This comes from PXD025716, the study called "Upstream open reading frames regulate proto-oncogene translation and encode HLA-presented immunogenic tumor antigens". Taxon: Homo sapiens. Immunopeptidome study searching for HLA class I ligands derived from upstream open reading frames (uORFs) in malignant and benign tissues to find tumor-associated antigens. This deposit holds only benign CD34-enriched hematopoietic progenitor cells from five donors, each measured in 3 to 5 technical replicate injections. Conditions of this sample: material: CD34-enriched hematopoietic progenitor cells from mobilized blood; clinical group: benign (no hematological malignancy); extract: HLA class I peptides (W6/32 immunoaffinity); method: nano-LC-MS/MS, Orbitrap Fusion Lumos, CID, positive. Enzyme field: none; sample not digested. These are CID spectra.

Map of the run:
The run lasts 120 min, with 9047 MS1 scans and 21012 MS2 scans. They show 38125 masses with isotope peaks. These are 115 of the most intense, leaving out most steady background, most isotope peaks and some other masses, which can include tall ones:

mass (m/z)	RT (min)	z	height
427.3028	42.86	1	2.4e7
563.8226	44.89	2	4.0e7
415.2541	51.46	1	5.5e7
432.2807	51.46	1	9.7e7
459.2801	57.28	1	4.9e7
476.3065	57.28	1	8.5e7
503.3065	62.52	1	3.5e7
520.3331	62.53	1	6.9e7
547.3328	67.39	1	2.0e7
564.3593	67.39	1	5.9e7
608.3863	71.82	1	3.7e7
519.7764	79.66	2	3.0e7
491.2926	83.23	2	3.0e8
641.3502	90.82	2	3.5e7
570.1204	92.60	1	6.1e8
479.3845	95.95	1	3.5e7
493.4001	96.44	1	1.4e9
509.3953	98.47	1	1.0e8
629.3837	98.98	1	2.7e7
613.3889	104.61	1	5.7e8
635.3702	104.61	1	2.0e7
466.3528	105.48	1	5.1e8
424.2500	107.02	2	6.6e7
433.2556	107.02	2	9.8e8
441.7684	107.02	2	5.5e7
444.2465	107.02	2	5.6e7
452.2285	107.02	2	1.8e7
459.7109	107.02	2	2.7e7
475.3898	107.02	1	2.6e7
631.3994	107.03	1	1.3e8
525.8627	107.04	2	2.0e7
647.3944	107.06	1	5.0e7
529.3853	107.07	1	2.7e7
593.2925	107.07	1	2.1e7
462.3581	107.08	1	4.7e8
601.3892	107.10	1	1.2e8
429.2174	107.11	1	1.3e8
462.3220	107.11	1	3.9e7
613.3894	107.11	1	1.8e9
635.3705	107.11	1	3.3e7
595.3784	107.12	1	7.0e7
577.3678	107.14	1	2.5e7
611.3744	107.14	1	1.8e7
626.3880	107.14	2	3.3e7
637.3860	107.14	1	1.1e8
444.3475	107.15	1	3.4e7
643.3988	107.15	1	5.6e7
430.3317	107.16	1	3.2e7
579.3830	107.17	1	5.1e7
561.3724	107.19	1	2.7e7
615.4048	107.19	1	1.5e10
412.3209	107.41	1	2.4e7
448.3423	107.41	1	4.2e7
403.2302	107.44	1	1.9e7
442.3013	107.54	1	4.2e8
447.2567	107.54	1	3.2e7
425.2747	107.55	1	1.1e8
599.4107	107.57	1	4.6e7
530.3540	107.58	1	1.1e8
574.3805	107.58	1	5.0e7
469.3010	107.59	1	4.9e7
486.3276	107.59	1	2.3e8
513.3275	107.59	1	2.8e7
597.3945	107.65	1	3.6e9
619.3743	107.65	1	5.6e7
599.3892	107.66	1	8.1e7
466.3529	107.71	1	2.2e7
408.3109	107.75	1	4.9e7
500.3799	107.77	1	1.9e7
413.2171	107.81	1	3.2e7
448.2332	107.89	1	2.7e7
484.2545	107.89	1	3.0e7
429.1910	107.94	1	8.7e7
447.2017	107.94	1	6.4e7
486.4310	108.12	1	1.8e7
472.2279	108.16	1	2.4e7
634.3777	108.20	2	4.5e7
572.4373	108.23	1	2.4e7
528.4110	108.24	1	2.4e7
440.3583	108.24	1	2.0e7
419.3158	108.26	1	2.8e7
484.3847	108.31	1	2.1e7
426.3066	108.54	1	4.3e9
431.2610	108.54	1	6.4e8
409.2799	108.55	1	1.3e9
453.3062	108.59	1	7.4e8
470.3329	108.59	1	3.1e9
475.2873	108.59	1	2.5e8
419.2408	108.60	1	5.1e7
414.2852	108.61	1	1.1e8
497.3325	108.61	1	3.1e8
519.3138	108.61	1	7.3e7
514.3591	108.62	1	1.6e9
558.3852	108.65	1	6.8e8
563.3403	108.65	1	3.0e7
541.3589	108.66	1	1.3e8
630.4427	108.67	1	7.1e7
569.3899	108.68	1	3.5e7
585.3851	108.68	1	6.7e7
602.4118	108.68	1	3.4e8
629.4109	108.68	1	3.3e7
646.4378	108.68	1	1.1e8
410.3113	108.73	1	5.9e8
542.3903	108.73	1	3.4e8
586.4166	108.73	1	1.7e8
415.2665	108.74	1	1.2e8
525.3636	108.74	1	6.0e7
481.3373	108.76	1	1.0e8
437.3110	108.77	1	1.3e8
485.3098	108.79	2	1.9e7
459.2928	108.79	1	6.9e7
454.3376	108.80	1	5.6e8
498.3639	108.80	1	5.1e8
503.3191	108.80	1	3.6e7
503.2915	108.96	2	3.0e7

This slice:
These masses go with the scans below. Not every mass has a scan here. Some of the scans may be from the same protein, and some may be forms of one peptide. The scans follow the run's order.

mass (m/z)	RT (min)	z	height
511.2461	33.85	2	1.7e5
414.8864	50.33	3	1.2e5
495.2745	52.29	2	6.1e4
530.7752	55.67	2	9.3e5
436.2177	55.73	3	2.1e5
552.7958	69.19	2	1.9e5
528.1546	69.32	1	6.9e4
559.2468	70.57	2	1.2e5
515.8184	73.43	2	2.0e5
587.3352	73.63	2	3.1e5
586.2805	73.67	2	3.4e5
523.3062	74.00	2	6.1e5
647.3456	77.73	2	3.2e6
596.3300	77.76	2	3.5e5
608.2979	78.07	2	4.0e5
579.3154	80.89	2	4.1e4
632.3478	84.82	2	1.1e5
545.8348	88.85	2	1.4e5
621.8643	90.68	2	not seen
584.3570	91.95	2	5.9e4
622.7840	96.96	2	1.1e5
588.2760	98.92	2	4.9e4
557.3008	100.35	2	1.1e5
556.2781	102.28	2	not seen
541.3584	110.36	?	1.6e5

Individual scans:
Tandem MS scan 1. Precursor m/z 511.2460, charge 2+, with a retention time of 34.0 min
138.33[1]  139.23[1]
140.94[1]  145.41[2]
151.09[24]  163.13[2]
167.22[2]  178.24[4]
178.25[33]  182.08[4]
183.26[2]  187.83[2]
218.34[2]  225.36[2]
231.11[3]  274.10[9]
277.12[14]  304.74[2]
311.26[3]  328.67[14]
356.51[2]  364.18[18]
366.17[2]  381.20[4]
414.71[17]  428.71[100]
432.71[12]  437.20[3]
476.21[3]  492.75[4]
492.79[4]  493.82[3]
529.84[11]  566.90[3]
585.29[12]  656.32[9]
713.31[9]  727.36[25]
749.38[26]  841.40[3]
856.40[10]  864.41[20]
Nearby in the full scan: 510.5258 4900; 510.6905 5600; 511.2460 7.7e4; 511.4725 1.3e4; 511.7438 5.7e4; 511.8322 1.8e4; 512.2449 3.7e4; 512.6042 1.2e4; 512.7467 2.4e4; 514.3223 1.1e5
Match: RSHGFAAEF
Certainty: near certain, 99%
Peak identities: 277.12 y2-H2O, 328.67 b6(2+), 364.18 b7(2+), 366.17 y3, 381.20 b3, 428.71 b8(2+), 437.20 y4, 585.29 b5, 656.32 b6, 727.36 b7, 856.40 b8
Probable second peptide in the scan: SADPDNLKY/2 at m/z 511.74, with 182.08 y1, 274.10 b3, 713.31 b7, 749.38 y6, 841.40 b8, 864.41 y7

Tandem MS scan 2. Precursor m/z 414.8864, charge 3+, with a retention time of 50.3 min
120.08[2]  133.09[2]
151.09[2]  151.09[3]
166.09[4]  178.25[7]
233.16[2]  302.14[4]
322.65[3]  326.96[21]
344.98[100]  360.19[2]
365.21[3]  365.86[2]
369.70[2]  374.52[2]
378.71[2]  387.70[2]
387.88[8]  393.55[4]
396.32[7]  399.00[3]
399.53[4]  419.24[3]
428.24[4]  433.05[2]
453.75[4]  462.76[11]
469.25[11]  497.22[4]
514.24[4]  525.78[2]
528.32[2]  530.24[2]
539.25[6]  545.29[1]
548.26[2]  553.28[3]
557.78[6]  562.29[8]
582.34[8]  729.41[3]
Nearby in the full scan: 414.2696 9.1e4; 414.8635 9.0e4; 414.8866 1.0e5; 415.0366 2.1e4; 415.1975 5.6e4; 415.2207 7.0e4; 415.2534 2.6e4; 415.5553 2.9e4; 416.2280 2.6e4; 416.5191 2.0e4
Match: KTM(+15.99)HFLFRF
Certainty: near certain, 99%
Peak identities: 120.08 Imm-F, 166.09 y1, 322.65 b5-NH3(2+), 365.21 y5(2+), 387.70 b6(2+), 393.55 precursor-CH4SO(3+), 469.25 y3, 497.22 b4-NH3, 514.24 b4, 525.78 y8-CH4SO(2+), 557.78 y8(2+), 582.34 y4, 729.41 y5

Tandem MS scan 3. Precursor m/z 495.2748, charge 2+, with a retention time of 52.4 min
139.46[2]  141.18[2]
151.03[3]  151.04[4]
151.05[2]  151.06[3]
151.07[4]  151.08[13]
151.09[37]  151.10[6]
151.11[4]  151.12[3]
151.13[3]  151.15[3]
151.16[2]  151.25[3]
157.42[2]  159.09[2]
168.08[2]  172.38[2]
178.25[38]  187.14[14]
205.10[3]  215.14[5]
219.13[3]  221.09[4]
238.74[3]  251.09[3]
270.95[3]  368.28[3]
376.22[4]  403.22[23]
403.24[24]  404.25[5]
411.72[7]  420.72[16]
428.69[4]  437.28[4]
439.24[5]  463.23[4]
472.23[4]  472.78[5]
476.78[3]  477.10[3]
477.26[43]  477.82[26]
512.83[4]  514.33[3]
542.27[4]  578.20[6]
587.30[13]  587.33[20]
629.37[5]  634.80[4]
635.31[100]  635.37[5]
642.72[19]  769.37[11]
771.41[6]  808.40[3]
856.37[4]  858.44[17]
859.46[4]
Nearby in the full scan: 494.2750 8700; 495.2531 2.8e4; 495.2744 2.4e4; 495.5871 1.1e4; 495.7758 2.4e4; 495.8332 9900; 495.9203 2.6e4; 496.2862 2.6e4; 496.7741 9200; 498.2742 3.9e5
Match: RVFPSPSSL
Certainty: very likely, 95%
Peak identities: 219.13 y2, 403.22 y4, 403.24 b3, 420.72 b8-H2O(2+), 472.23 y5-H2O, 587.30 y6, 587.33 b5, 771.41 b7, 858.44 b8

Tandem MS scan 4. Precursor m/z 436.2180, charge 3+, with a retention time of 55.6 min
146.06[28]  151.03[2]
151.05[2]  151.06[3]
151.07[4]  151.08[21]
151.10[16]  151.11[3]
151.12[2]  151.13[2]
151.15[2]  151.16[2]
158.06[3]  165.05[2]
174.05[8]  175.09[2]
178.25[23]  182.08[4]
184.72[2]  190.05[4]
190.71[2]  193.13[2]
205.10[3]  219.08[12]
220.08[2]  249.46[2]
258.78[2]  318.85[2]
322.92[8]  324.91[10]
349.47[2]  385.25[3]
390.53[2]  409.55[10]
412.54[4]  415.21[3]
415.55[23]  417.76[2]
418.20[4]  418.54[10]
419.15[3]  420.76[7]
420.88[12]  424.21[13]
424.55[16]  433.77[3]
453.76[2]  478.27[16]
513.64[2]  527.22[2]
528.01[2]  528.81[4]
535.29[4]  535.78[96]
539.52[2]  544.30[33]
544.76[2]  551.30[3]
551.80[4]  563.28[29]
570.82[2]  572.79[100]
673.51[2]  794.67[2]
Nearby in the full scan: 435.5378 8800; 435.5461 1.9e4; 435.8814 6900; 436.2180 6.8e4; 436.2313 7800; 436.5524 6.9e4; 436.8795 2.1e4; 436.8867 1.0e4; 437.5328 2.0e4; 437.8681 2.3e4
Match: unassigned

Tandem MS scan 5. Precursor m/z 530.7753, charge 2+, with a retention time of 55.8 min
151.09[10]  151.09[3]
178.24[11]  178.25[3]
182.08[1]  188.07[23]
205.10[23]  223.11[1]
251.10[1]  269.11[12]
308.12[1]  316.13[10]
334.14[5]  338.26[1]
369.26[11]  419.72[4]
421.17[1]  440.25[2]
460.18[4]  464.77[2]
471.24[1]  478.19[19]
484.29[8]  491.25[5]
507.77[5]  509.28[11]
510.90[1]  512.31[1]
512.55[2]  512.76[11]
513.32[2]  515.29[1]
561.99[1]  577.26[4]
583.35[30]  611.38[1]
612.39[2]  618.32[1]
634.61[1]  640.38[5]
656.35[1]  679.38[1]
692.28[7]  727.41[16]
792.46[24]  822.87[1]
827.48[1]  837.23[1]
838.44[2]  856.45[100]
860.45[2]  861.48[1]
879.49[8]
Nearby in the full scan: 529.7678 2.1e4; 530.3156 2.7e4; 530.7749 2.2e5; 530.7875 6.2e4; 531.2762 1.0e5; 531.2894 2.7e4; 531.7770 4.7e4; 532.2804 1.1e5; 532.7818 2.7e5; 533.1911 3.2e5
Match: RVIDVGSEW
Certainty: near certain, 99%
Peak identities: 205.10 y1, 316.13 y2-H2O, 334.14 y2, 369.26 b3, 419.72 b8-H2O(2+), 421.17 y3, 460.18 y4-H2O, 478.19 y4, 484.29 b4, 577.26 y5, 583.35 b5, 640.38 b6, 692.28 y6, 727.41 b7, 838.44 b8-H2O, 856.45 b8
Probable second peptide in the scan: VTELHVISY/2 at m/z 530.79, with 182.08 y1, 269.11 y2, 618.32 y5, 679.38 b6, 792.46 b7, 860.45 y7, 879.49 b8

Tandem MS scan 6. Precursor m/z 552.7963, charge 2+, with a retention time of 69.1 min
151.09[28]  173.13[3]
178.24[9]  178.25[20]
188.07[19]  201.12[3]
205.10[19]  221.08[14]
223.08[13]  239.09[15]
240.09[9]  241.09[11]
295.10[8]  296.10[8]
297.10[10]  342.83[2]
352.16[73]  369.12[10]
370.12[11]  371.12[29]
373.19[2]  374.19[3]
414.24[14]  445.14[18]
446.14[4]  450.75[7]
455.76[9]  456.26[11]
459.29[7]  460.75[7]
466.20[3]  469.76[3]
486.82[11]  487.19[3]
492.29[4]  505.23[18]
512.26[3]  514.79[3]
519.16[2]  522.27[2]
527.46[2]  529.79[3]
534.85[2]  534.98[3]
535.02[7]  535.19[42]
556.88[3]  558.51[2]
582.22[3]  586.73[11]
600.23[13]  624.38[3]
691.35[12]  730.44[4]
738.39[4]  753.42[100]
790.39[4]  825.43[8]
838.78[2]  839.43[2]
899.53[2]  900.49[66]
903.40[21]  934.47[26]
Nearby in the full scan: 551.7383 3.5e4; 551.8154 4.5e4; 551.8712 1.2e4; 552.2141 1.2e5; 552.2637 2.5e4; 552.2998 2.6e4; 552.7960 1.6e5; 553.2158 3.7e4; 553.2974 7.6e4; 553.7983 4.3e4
Match: AVSRPLEFW
Certainty: near certain, 99%
Peak identities: 205.10 y1, 352.16 y2, 414.24 b4, 450.75 b8(2+), 624.38 b6, 691.35 y5, 753.42 b7, 900.49 b8, 934.47 y7

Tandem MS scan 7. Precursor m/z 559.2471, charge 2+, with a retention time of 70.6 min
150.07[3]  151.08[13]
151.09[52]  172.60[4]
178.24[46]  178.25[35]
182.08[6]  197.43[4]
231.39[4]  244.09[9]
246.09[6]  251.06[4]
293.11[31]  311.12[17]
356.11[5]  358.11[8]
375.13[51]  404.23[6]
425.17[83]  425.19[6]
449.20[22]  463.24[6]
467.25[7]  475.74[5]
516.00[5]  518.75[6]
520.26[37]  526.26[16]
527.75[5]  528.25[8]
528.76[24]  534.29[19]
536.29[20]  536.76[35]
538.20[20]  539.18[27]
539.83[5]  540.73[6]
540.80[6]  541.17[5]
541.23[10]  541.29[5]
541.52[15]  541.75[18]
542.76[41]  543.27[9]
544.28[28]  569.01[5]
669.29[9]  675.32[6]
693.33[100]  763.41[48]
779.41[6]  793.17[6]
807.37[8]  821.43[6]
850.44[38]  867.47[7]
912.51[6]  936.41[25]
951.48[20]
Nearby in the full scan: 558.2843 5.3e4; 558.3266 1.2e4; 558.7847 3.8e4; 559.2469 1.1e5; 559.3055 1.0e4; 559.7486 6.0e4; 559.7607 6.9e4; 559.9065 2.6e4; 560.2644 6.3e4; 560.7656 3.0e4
Match: ATEFIMNEY
Certainty: near certain, 99%
Peak identities: 182.08 y1, 293.11 y2-H2O, 311.12 y2, 375.13 internal MNE, 425.17 y3, 449.20 b4, 538.20 y4-H2O, 539.18 y4-NH3, 544.28 b5-H2O, 669.29 y5, 675.32 b6-H2O, 693.33 b6, 807.37 b7, 936.41 b8

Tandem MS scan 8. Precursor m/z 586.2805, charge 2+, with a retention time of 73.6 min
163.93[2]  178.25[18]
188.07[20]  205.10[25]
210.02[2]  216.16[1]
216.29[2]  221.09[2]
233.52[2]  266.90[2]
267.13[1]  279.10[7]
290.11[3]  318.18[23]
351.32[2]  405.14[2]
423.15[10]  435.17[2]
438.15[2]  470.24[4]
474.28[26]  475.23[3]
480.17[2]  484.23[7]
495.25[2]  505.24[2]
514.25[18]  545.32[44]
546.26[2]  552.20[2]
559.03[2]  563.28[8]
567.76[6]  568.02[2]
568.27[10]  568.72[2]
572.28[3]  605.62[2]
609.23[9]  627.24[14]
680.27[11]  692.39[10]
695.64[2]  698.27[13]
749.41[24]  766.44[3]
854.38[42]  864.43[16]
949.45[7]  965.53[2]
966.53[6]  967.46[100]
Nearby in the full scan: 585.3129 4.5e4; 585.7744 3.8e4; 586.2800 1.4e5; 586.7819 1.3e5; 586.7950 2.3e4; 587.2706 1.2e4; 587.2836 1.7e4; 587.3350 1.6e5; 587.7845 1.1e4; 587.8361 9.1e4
Match: GSYDGFARIW
Certainty: near certain, 99%
Peak identities: 205.10 y1, 279.10 internal YD, 290.11 b3-H2O, 318.18 y2, 405.14 b4-H2O, 423.15 b4, 474.28 y3, 475.23 b9-H2O(2+), 480.17 b5, 484.23 b9(2+), 505.24 y8-H2O(2+), 514.25 y8(2+), 545.32 y4, 609.23 b6-H2O, 627.24 b6, 680.27 b7-H2O, 692.39 y5, 698.27 b7, 749.41 y6, 854.38 b8, 864.43 y7, 949.45 b9-H2O, 967.46 b9

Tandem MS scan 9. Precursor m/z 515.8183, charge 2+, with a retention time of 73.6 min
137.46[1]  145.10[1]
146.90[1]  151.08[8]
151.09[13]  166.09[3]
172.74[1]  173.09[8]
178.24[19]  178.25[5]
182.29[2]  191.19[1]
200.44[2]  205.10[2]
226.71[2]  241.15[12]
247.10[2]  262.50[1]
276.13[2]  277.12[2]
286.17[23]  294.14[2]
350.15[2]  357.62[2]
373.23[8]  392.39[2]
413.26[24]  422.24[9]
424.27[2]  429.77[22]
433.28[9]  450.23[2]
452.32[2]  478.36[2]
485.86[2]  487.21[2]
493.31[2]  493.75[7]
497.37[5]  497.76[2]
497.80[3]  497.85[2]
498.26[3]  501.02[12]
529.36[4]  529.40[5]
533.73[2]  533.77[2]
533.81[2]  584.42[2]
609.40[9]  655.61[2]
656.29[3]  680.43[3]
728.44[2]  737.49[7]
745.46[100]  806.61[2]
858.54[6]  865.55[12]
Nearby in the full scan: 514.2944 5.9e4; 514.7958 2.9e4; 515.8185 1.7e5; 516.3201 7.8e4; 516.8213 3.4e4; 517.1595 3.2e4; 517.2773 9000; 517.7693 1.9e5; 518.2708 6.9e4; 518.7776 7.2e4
Match: TALPLLKQF
Certainty: near certain, 99%
Peak identities: 145.10 a2, 166.09 y1, 173.09 b2, 276.13 y2-H2O, 277.12 y2-NH3, 286.17 b3, 294.14 y2, 373.23 y6(2+), 422.24 y3, 424.27 b8-H2O(2+), 429.77 y7(2+), 433.28 b8(2+), 452.32 internal PLLK, 609.40 b6, 728.44 y6-NH3, 737.49 b7, 745.46 y6, 858.54 y7, 865.55 b8

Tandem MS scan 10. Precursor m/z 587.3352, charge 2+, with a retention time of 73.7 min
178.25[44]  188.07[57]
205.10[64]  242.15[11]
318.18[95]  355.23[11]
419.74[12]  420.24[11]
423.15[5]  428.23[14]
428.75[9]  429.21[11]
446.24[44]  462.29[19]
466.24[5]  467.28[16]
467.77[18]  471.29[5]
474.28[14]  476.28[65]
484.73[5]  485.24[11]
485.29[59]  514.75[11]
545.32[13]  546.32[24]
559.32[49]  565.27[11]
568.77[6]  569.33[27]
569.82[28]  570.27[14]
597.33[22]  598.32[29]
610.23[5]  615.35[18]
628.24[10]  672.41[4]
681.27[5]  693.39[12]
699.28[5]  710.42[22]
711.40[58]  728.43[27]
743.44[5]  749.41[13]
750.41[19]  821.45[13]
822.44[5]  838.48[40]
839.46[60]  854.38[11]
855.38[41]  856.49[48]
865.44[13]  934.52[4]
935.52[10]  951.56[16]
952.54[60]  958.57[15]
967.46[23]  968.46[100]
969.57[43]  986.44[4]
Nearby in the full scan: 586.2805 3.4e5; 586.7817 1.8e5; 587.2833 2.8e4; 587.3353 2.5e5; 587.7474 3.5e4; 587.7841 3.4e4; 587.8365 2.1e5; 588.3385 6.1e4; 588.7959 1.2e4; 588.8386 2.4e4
Match: QSSKALLQLW
Certainty: near certain, 99%
Peak identities: 205.10 y1, 242.15 internal LQ, 318.18 y2, 355.23 internal LLQ, 419.74 b8-H2O(2+), 420.24 b8-NH3(2+), 428.23 y3-H2O, 428.75 b8(2+), 429.21 y3-NH3, 446.24 y3, 476.28 b9-H2O(2+), 485.24 b5-NH3, 485.29 b9(2+), 559.32 y4, 597.33 b6-H2O, 598.32 b6-NH3, 615.35 b6, 672.41 y5, 710.42 b7-H2O, 711.40 b7-NH3, 728.43 b7, 743.44 y6, 838.48 b8-H2O, 839.46 b8-NH3, 856.49 b8, 951.56 b9-H2O, 952.54 b9-NH3, 958.57 y8, 969.57 b9
Probable second peptide in the scan: GSYDGFARIW/2 at m/z 586.28, with 423.15 b4, 474.28 y3, 545.32 y4, 749.41 y6, 854.38 b8, 967.46 b9

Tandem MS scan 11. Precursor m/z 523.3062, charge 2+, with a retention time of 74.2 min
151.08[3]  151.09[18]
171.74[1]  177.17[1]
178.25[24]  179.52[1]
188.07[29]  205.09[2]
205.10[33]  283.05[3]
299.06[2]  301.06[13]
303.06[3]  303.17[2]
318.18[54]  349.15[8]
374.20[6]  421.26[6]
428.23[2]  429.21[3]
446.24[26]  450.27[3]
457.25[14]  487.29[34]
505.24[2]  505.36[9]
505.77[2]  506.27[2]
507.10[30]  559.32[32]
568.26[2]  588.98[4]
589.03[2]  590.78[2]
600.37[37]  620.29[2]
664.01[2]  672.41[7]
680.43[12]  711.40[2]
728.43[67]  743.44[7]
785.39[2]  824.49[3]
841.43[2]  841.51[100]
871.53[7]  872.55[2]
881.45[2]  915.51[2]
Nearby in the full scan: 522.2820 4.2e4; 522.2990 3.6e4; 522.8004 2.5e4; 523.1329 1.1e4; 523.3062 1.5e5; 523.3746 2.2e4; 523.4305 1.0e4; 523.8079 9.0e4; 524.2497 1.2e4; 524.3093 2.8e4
Relative to scan 10, this peptide measures about 128.06 Da lighter. Recurring here: that scan's y1, y2, y3, y4, y5 and y6. Shifted by that mass, divided by the ion's charge: that scan's b6 to 487.29 (b5 here), b7 to 600.37 (b6 here), b8 to 728.43 (b7 here), b9 to 841.51 (b8 here), b9(2+) to 421.26 (b8(2+) here).
Match: SSKALLQLW
Certainty: near certain, 99%
Peak identities: 205.10 y1, 303.17 b3, 318.18 y2, 374.20 b4, 421.26 b8(2+), 428.23 y3-H2O, 429.21 y3-NH3, 446.24 y3, 487.29 b5, 559.32 y4, 600.37 b6, 672.41 y5, 711.40 b7-NH3, 728.43 b7, 743.44 y6, 824.49 b8-NH3, 841.51 b8, 871.53 y7

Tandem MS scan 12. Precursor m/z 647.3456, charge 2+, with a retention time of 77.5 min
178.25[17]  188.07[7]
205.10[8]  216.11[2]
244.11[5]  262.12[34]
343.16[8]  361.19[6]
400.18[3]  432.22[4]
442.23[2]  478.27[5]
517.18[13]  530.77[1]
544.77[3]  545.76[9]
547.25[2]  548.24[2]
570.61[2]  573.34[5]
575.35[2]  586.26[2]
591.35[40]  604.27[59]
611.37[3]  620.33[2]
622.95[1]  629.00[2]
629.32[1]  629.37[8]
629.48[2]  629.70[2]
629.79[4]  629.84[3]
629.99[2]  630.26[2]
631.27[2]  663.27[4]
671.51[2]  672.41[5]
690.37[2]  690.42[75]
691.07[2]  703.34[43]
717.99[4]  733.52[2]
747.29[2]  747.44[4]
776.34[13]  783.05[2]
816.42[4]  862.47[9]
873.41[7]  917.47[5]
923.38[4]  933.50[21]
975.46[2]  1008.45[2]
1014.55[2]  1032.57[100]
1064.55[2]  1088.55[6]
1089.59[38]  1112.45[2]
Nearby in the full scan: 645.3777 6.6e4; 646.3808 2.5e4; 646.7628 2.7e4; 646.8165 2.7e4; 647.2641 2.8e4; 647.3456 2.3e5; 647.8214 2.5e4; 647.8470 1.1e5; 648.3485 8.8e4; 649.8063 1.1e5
Match: KTFTIVGDAVGW
Certainty: near certain, 99%
Peak identities: 205.10 y1, 244.11 y2-H2O, 262.12 y2, 343.16 internal VGDA, 361.19 y3, 432.22 y4, 478.27 b4, 547.25 y5, 573.34 b5-H2O, 586.26 y6-H2O, 591.35 b5, 604.27 y6, 672.41 b6-H2O, 690.42 b6, 703.34 y7, 747.44 b7, 816.42 y8, 862.47 b8, 917.47 y9, 933.50 b9, 1014.55 b10-H2O, 1032.57 b10, 1089.59 b11
Probable second peptide in the scan: PTDYADIM(+15.99)MGY/2 at m/z 646.76, with 517.18 y4, 548.24 b5, 630.26 y5, 663.27 b6, 776.34 b7, 923.38 b8

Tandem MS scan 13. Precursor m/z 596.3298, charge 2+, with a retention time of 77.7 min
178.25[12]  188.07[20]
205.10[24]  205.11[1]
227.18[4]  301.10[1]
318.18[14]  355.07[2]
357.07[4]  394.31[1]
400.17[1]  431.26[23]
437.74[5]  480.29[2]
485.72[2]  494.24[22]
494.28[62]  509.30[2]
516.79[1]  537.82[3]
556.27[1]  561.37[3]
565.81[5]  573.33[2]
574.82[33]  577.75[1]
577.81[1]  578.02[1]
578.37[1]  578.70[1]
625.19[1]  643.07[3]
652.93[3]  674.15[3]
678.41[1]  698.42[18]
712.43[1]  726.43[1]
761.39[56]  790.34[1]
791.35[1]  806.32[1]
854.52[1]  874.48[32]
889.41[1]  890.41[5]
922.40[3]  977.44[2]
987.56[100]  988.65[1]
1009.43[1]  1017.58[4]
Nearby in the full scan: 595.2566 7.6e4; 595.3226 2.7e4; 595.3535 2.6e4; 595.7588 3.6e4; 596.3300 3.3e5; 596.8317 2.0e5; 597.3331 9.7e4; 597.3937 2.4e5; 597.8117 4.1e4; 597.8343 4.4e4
Match: SSYRPGILLW
Certainty: near certain, 99%
Peak identities: 205.10 y1, 227.18 internal IL, 318.18 y2, 431.26 y3, 437.74 b8(2+), 494.24 b4, 494.28 b9(2+), 509.30 y8(2+), 698.42 y6, 761.39 b7, 854.52 y7, 874.48 b8, 987.56 b9, 1017.58 y8

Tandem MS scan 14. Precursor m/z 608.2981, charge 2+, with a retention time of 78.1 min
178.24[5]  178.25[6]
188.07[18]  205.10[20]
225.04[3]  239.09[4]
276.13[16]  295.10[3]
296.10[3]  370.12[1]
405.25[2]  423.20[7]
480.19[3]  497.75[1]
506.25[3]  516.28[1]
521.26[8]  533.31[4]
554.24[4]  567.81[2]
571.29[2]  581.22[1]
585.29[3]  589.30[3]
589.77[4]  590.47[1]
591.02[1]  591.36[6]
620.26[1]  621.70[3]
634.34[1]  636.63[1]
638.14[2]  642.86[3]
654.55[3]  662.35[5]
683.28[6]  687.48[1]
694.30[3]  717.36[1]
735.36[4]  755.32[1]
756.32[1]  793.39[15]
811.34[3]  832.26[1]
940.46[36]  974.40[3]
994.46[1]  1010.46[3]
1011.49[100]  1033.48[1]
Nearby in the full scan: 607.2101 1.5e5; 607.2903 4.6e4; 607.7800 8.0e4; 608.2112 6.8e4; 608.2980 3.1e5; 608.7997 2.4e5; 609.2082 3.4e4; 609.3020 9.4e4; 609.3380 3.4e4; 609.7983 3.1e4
Match: KLYQEMFAW
Certainty: near certain, 99%
Peak identities: 205.10 y1, 276.13 y2, 405.25 b3, 423.20 y3, 506.25 b8(2+), 516.28 b4-NH3, 533.31 b4, 554.24 y4, 662.35 b5, 683.28 y5, 793.39 b6, 811.34 y6, 940.46 b7, 974.40 y7, 994.46 b8-NH3, 1011.49 b8

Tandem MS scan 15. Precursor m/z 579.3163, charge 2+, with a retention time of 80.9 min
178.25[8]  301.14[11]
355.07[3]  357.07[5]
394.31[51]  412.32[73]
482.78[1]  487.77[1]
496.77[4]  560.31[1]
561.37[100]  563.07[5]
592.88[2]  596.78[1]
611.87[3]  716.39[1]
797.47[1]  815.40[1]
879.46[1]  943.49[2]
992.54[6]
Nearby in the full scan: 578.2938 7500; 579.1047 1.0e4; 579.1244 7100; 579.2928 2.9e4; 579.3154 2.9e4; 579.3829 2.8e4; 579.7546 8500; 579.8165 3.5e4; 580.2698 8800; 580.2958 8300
Match: LTKPFEYLF
Certainty: very likely, 90%
Peak identities: 487.77 b8-H2O(2+), 496.77 b8(2+), 716.39 b6, 815.40 y6, 879.46 b7, 943.49 y7, 992.54 b8

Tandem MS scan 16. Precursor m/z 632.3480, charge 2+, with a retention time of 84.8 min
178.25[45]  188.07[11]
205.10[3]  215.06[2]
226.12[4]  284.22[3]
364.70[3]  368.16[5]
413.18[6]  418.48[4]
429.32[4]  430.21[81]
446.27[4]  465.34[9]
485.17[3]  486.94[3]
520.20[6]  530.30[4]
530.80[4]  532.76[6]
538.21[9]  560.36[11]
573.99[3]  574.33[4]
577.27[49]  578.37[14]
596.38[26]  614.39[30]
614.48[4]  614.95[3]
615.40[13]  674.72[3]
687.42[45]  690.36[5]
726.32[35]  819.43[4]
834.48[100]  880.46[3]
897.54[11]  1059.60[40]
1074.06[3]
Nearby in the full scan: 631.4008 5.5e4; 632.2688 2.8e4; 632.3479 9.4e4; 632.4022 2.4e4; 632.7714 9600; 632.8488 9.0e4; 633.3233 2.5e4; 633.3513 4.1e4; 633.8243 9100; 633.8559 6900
Match: KVFAQIFPQW
Certainty: near certain, 99%
Peak identities: 205.10 y1, 226.12 internal PQ, 413.18 y3-NH3, 430.21 y3, 446.27 b4, 530.30 b9(2+), 530.80 b9(2+) iso1, 574.33 b5, 577.27 y4, 687.42 b6, 690.36 y5, 834.48 b7, 1059.60 b9

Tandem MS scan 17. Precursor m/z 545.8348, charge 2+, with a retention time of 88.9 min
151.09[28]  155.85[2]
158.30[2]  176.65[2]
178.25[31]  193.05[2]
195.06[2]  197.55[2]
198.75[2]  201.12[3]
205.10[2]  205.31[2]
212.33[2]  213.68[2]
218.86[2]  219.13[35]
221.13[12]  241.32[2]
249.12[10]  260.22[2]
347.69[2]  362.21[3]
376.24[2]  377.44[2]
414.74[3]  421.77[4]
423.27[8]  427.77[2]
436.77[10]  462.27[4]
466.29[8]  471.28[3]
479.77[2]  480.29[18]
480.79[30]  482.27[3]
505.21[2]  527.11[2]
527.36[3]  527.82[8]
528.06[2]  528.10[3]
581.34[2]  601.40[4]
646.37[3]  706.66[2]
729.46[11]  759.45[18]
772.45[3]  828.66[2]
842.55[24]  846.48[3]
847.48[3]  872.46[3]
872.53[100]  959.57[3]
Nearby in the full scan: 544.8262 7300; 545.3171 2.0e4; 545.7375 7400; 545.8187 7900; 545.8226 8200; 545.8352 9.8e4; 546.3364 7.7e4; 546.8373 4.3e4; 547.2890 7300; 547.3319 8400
Match: TFLQRLISL
Certainty: near certain, 99%
Peak identities: 201.12 y2-H2O, 219.13 y2, 221.13 a2, 249.12 b2, 362.21 b3, 421.77 y7(2+), 427.77 b7-H2O(2+), 436.77 b7(2+), 471.28 b8-H2O(2+), 480.29 b8(2+), 601.40 y5, 646.37 b5, 729.46 y6, 759.45 b6, 842.55 y7, 872.53 b7, 959.57 b8

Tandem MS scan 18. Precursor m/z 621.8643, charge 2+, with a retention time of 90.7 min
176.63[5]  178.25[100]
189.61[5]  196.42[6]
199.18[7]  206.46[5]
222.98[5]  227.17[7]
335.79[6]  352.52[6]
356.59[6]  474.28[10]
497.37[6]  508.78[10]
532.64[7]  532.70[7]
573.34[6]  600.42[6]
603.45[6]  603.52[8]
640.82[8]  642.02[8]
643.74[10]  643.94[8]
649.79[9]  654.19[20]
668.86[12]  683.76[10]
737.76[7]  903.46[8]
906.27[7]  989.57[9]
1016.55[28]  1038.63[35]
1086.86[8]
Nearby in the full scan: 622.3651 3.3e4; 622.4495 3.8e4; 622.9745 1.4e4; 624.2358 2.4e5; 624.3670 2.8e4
Match: LLLDSNIRLW
Certainty: very likely, 90%
Peak identities: 199.18 a2, 227.17 b2, 474.28 y3, 508.78 y8(2+), 903.46 y7, 1016.55 y8, 1038.63 b9

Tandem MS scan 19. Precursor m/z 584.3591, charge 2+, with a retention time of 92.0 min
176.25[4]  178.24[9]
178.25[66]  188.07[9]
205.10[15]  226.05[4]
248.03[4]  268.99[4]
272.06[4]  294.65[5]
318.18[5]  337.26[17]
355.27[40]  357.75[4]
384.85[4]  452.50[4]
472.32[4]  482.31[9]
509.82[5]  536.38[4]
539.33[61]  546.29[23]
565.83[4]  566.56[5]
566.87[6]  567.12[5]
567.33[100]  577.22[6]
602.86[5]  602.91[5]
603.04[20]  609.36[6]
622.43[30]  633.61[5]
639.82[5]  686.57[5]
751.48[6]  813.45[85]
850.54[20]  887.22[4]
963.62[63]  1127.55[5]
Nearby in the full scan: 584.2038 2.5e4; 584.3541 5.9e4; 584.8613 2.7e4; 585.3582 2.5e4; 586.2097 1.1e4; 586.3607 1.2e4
Match: KLLPGIEVLW
Certainty: near certain, 99%
Peak identities: 205.10 y1, 318.18 y2, 337.26 b3-H2O, 355.27 b3, 482.31 b9(2+), 546.29 y4, 609.36 internal PGIEVL, 622.43 b6, 751.48 b7, 813.45 y7, 850.54 b8, 963.62 b9

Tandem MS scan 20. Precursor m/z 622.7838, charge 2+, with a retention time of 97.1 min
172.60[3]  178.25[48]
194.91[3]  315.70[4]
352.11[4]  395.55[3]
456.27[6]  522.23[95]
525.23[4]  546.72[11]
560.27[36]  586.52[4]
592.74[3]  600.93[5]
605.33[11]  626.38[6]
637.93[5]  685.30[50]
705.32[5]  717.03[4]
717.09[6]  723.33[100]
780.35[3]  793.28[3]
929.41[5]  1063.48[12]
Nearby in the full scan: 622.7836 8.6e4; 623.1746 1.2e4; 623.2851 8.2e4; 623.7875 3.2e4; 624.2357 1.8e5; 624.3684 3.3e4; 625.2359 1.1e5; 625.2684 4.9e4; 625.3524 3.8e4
Match: ISDPFYGPWY
Certainty: near certain, 99%
Peak identities: 522.23 y4, 560.27 b5, 685.30 y5, 705.32 b6-H2O, 723.33 b6, 780.35 b7, 929.41 y7, 1063.48 b9

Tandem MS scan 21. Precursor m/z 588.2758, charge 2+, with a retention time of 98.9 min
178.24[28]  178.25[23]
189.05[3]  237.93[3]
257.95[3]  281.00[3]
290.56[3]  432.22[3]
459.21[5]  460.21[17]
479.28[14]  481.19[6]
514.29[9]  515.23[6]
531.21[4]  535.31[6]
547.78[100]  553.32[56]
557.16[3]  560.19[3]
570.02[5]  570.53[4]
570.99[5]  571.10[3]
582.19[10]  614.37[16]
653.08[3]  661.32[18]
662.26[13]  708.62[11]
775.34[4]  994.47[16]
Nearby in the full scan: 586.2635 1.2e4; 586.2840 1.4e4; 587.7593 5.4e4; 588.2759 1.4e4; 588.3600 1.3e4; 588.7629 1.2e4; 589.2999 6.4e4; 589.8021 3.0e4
Match: ATEVLM(+15.99)WFY
Certainty: near certain, 99%
Peak identities: 514.29 b5, 515.23 y3, 661.32 b6, 662.26 y4, 775.34 y5, 994.47 b8

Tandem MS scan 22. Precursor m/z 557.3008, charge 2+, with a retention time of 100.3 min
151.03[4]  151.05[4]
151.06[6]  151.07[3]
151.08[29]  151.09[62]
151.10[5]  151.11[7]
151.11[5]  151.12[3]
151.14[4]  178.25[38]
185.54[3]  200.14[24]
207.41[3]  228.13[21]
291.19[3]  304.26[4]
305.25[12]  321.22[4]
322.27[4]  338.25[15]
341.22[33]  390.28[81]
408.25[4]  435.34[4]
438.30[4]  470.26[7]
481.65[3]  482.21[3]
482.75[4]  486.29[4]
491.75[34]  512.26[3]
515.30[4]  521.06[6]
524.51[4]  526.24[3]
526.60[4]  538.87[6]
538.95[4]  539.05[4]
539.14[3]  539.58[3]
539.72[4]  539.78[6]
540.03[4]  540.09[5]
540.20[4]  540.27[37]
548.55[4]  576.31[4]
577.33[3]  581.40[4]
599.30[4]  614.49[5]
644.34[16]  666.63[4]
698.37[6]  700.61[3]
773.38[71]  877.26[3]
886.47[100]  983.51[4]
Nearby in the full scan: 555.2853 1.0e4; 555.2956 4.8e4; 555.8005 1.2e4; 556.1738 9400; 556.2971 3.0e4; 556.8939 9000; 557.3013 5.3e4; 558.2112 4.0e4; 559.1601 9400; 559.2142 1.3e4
Match: NLLEEVFHL
Certainty: near certain, 99%
Peak identities: 200.14 a2, 228.13 b2, 341.22 b3, 470.26 b4, 482.75 b8-H2O(2+), 491.75 b8(2+), 515.30 y4, 599.30 b5, 644.34 y5, 698.37 b6, 773.38 y6, 886.47 y7

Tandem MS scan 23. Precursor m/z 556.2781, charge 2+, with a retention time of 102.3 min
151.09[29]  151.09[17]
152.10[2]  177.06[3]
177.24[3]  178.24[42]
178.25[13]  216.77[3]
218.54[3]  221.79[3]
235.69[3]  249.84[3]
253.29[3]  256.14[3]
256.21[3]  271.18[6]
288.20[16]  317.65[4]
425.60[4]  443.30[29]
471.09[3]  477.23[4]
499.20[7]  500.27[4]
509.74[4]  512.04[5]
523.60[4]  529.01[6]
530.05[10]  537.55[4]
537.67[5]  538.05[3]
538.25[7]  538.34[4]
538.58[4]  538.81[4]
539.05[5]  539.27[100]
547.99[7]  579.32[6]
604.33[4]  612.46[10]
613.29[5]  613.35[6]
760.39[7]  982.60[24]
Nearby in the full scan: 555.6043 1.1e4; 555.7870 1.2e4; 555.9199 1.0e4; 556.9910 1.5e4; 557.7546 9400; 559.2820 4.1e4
Match: VATEVLM(+15.99)WF
Certainty: very likely, 90%
Peak identities: 499.20 y3, 500.27 b5, 613.35 b6, 760.39 b7

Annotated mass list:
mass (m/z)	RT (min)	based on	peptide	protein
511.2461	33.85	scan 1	RSHGFAAEF	ADAR
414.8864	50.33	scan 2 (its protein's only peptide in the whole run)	KTM(+15.99)HFLFRF	FKBP7 (rests on one peptide)
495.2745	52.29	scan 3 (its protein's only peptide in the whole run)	RVFPSPSSL	ZNF574 (rests on one peptide)
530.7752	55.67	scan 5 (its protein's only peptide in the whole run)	RVIDVGSEW	GTF2B (rests on one peptide)
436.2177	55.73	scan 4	unlabelled	-
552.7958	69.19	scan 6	AVSRPLEFW	LRBA
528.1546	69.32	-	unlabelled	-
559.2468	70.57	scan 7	ATEFIMNEY	DYNC1H1
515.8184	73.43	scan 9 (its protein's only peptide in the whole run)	TALPLLKQF	RCL1 (rests on one peptide)
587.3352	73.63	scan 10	QSSKALLQLW	SYNE1
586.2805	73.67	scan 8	GSYDGFARIW	TBL1XR1 (or a close relative)
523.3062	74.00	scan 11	SSKALLQLW	SYNE1
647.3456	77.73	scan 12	KTFTIVGDAVGW	DEPTOR
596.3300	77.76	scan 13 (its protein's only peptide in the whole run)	SSYRPGILLW	ITGA2B (rests on one peptide)
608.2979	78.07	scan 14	KLYQEMFAW	DYNC1H1
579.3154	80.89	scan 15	LTKPFEYLF	POLR1B
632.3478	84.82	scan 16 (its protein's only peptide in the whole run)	KVFAQIFPQW	PARP9 (rests on one peptide)
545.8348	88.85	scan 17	TFLQRLISL	LRBA
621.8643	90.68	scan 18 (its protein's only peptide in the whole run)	LLLDSNIRLW	EMC3 (rests on one peptide)
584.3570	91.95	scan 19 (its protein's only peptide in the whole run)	KLLPGIEVLW	OGA (rests on one peptide)
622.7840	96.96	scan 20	ISDPFYGPWY	TMEM164
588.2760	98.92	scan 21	ATEVLM(+15.99)WFY	ATP5MG
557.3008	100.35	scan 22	NLLEEVFHL	VIRMA
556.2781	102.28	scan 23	VATEVLM(+15.99)WF	ATP5MG
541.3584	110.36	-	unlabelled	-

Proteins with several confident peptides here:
- Scans 6 and 17: 2 peptides of Lipopolysaccharide-responsive and beige-like anchor protein (LRBA, P50851). These scans cover residues 1405-1413 and 1972-1980 of its 2863 residues.
- Scans 7 and 14: 2 peptides of Cytoplasmic dynein 1 heavy chain 1 (DYNC1H1, Q14204). These scans cover residues 981-989 and 3596-3604 of its 4646 residues.
- Scans 10 and 11: 2 peptides of Nesprin-1 (SYNE1, Q8NF91). These scans cover residues 7232-7241 of its 8797 residues.
- Scans 21 and 23: 2 peptides of ATP synthase F(0) complex subunit g, mitochondrial (ATP5MG, O75964). These scans cover residues 79-88 of its 103 residues.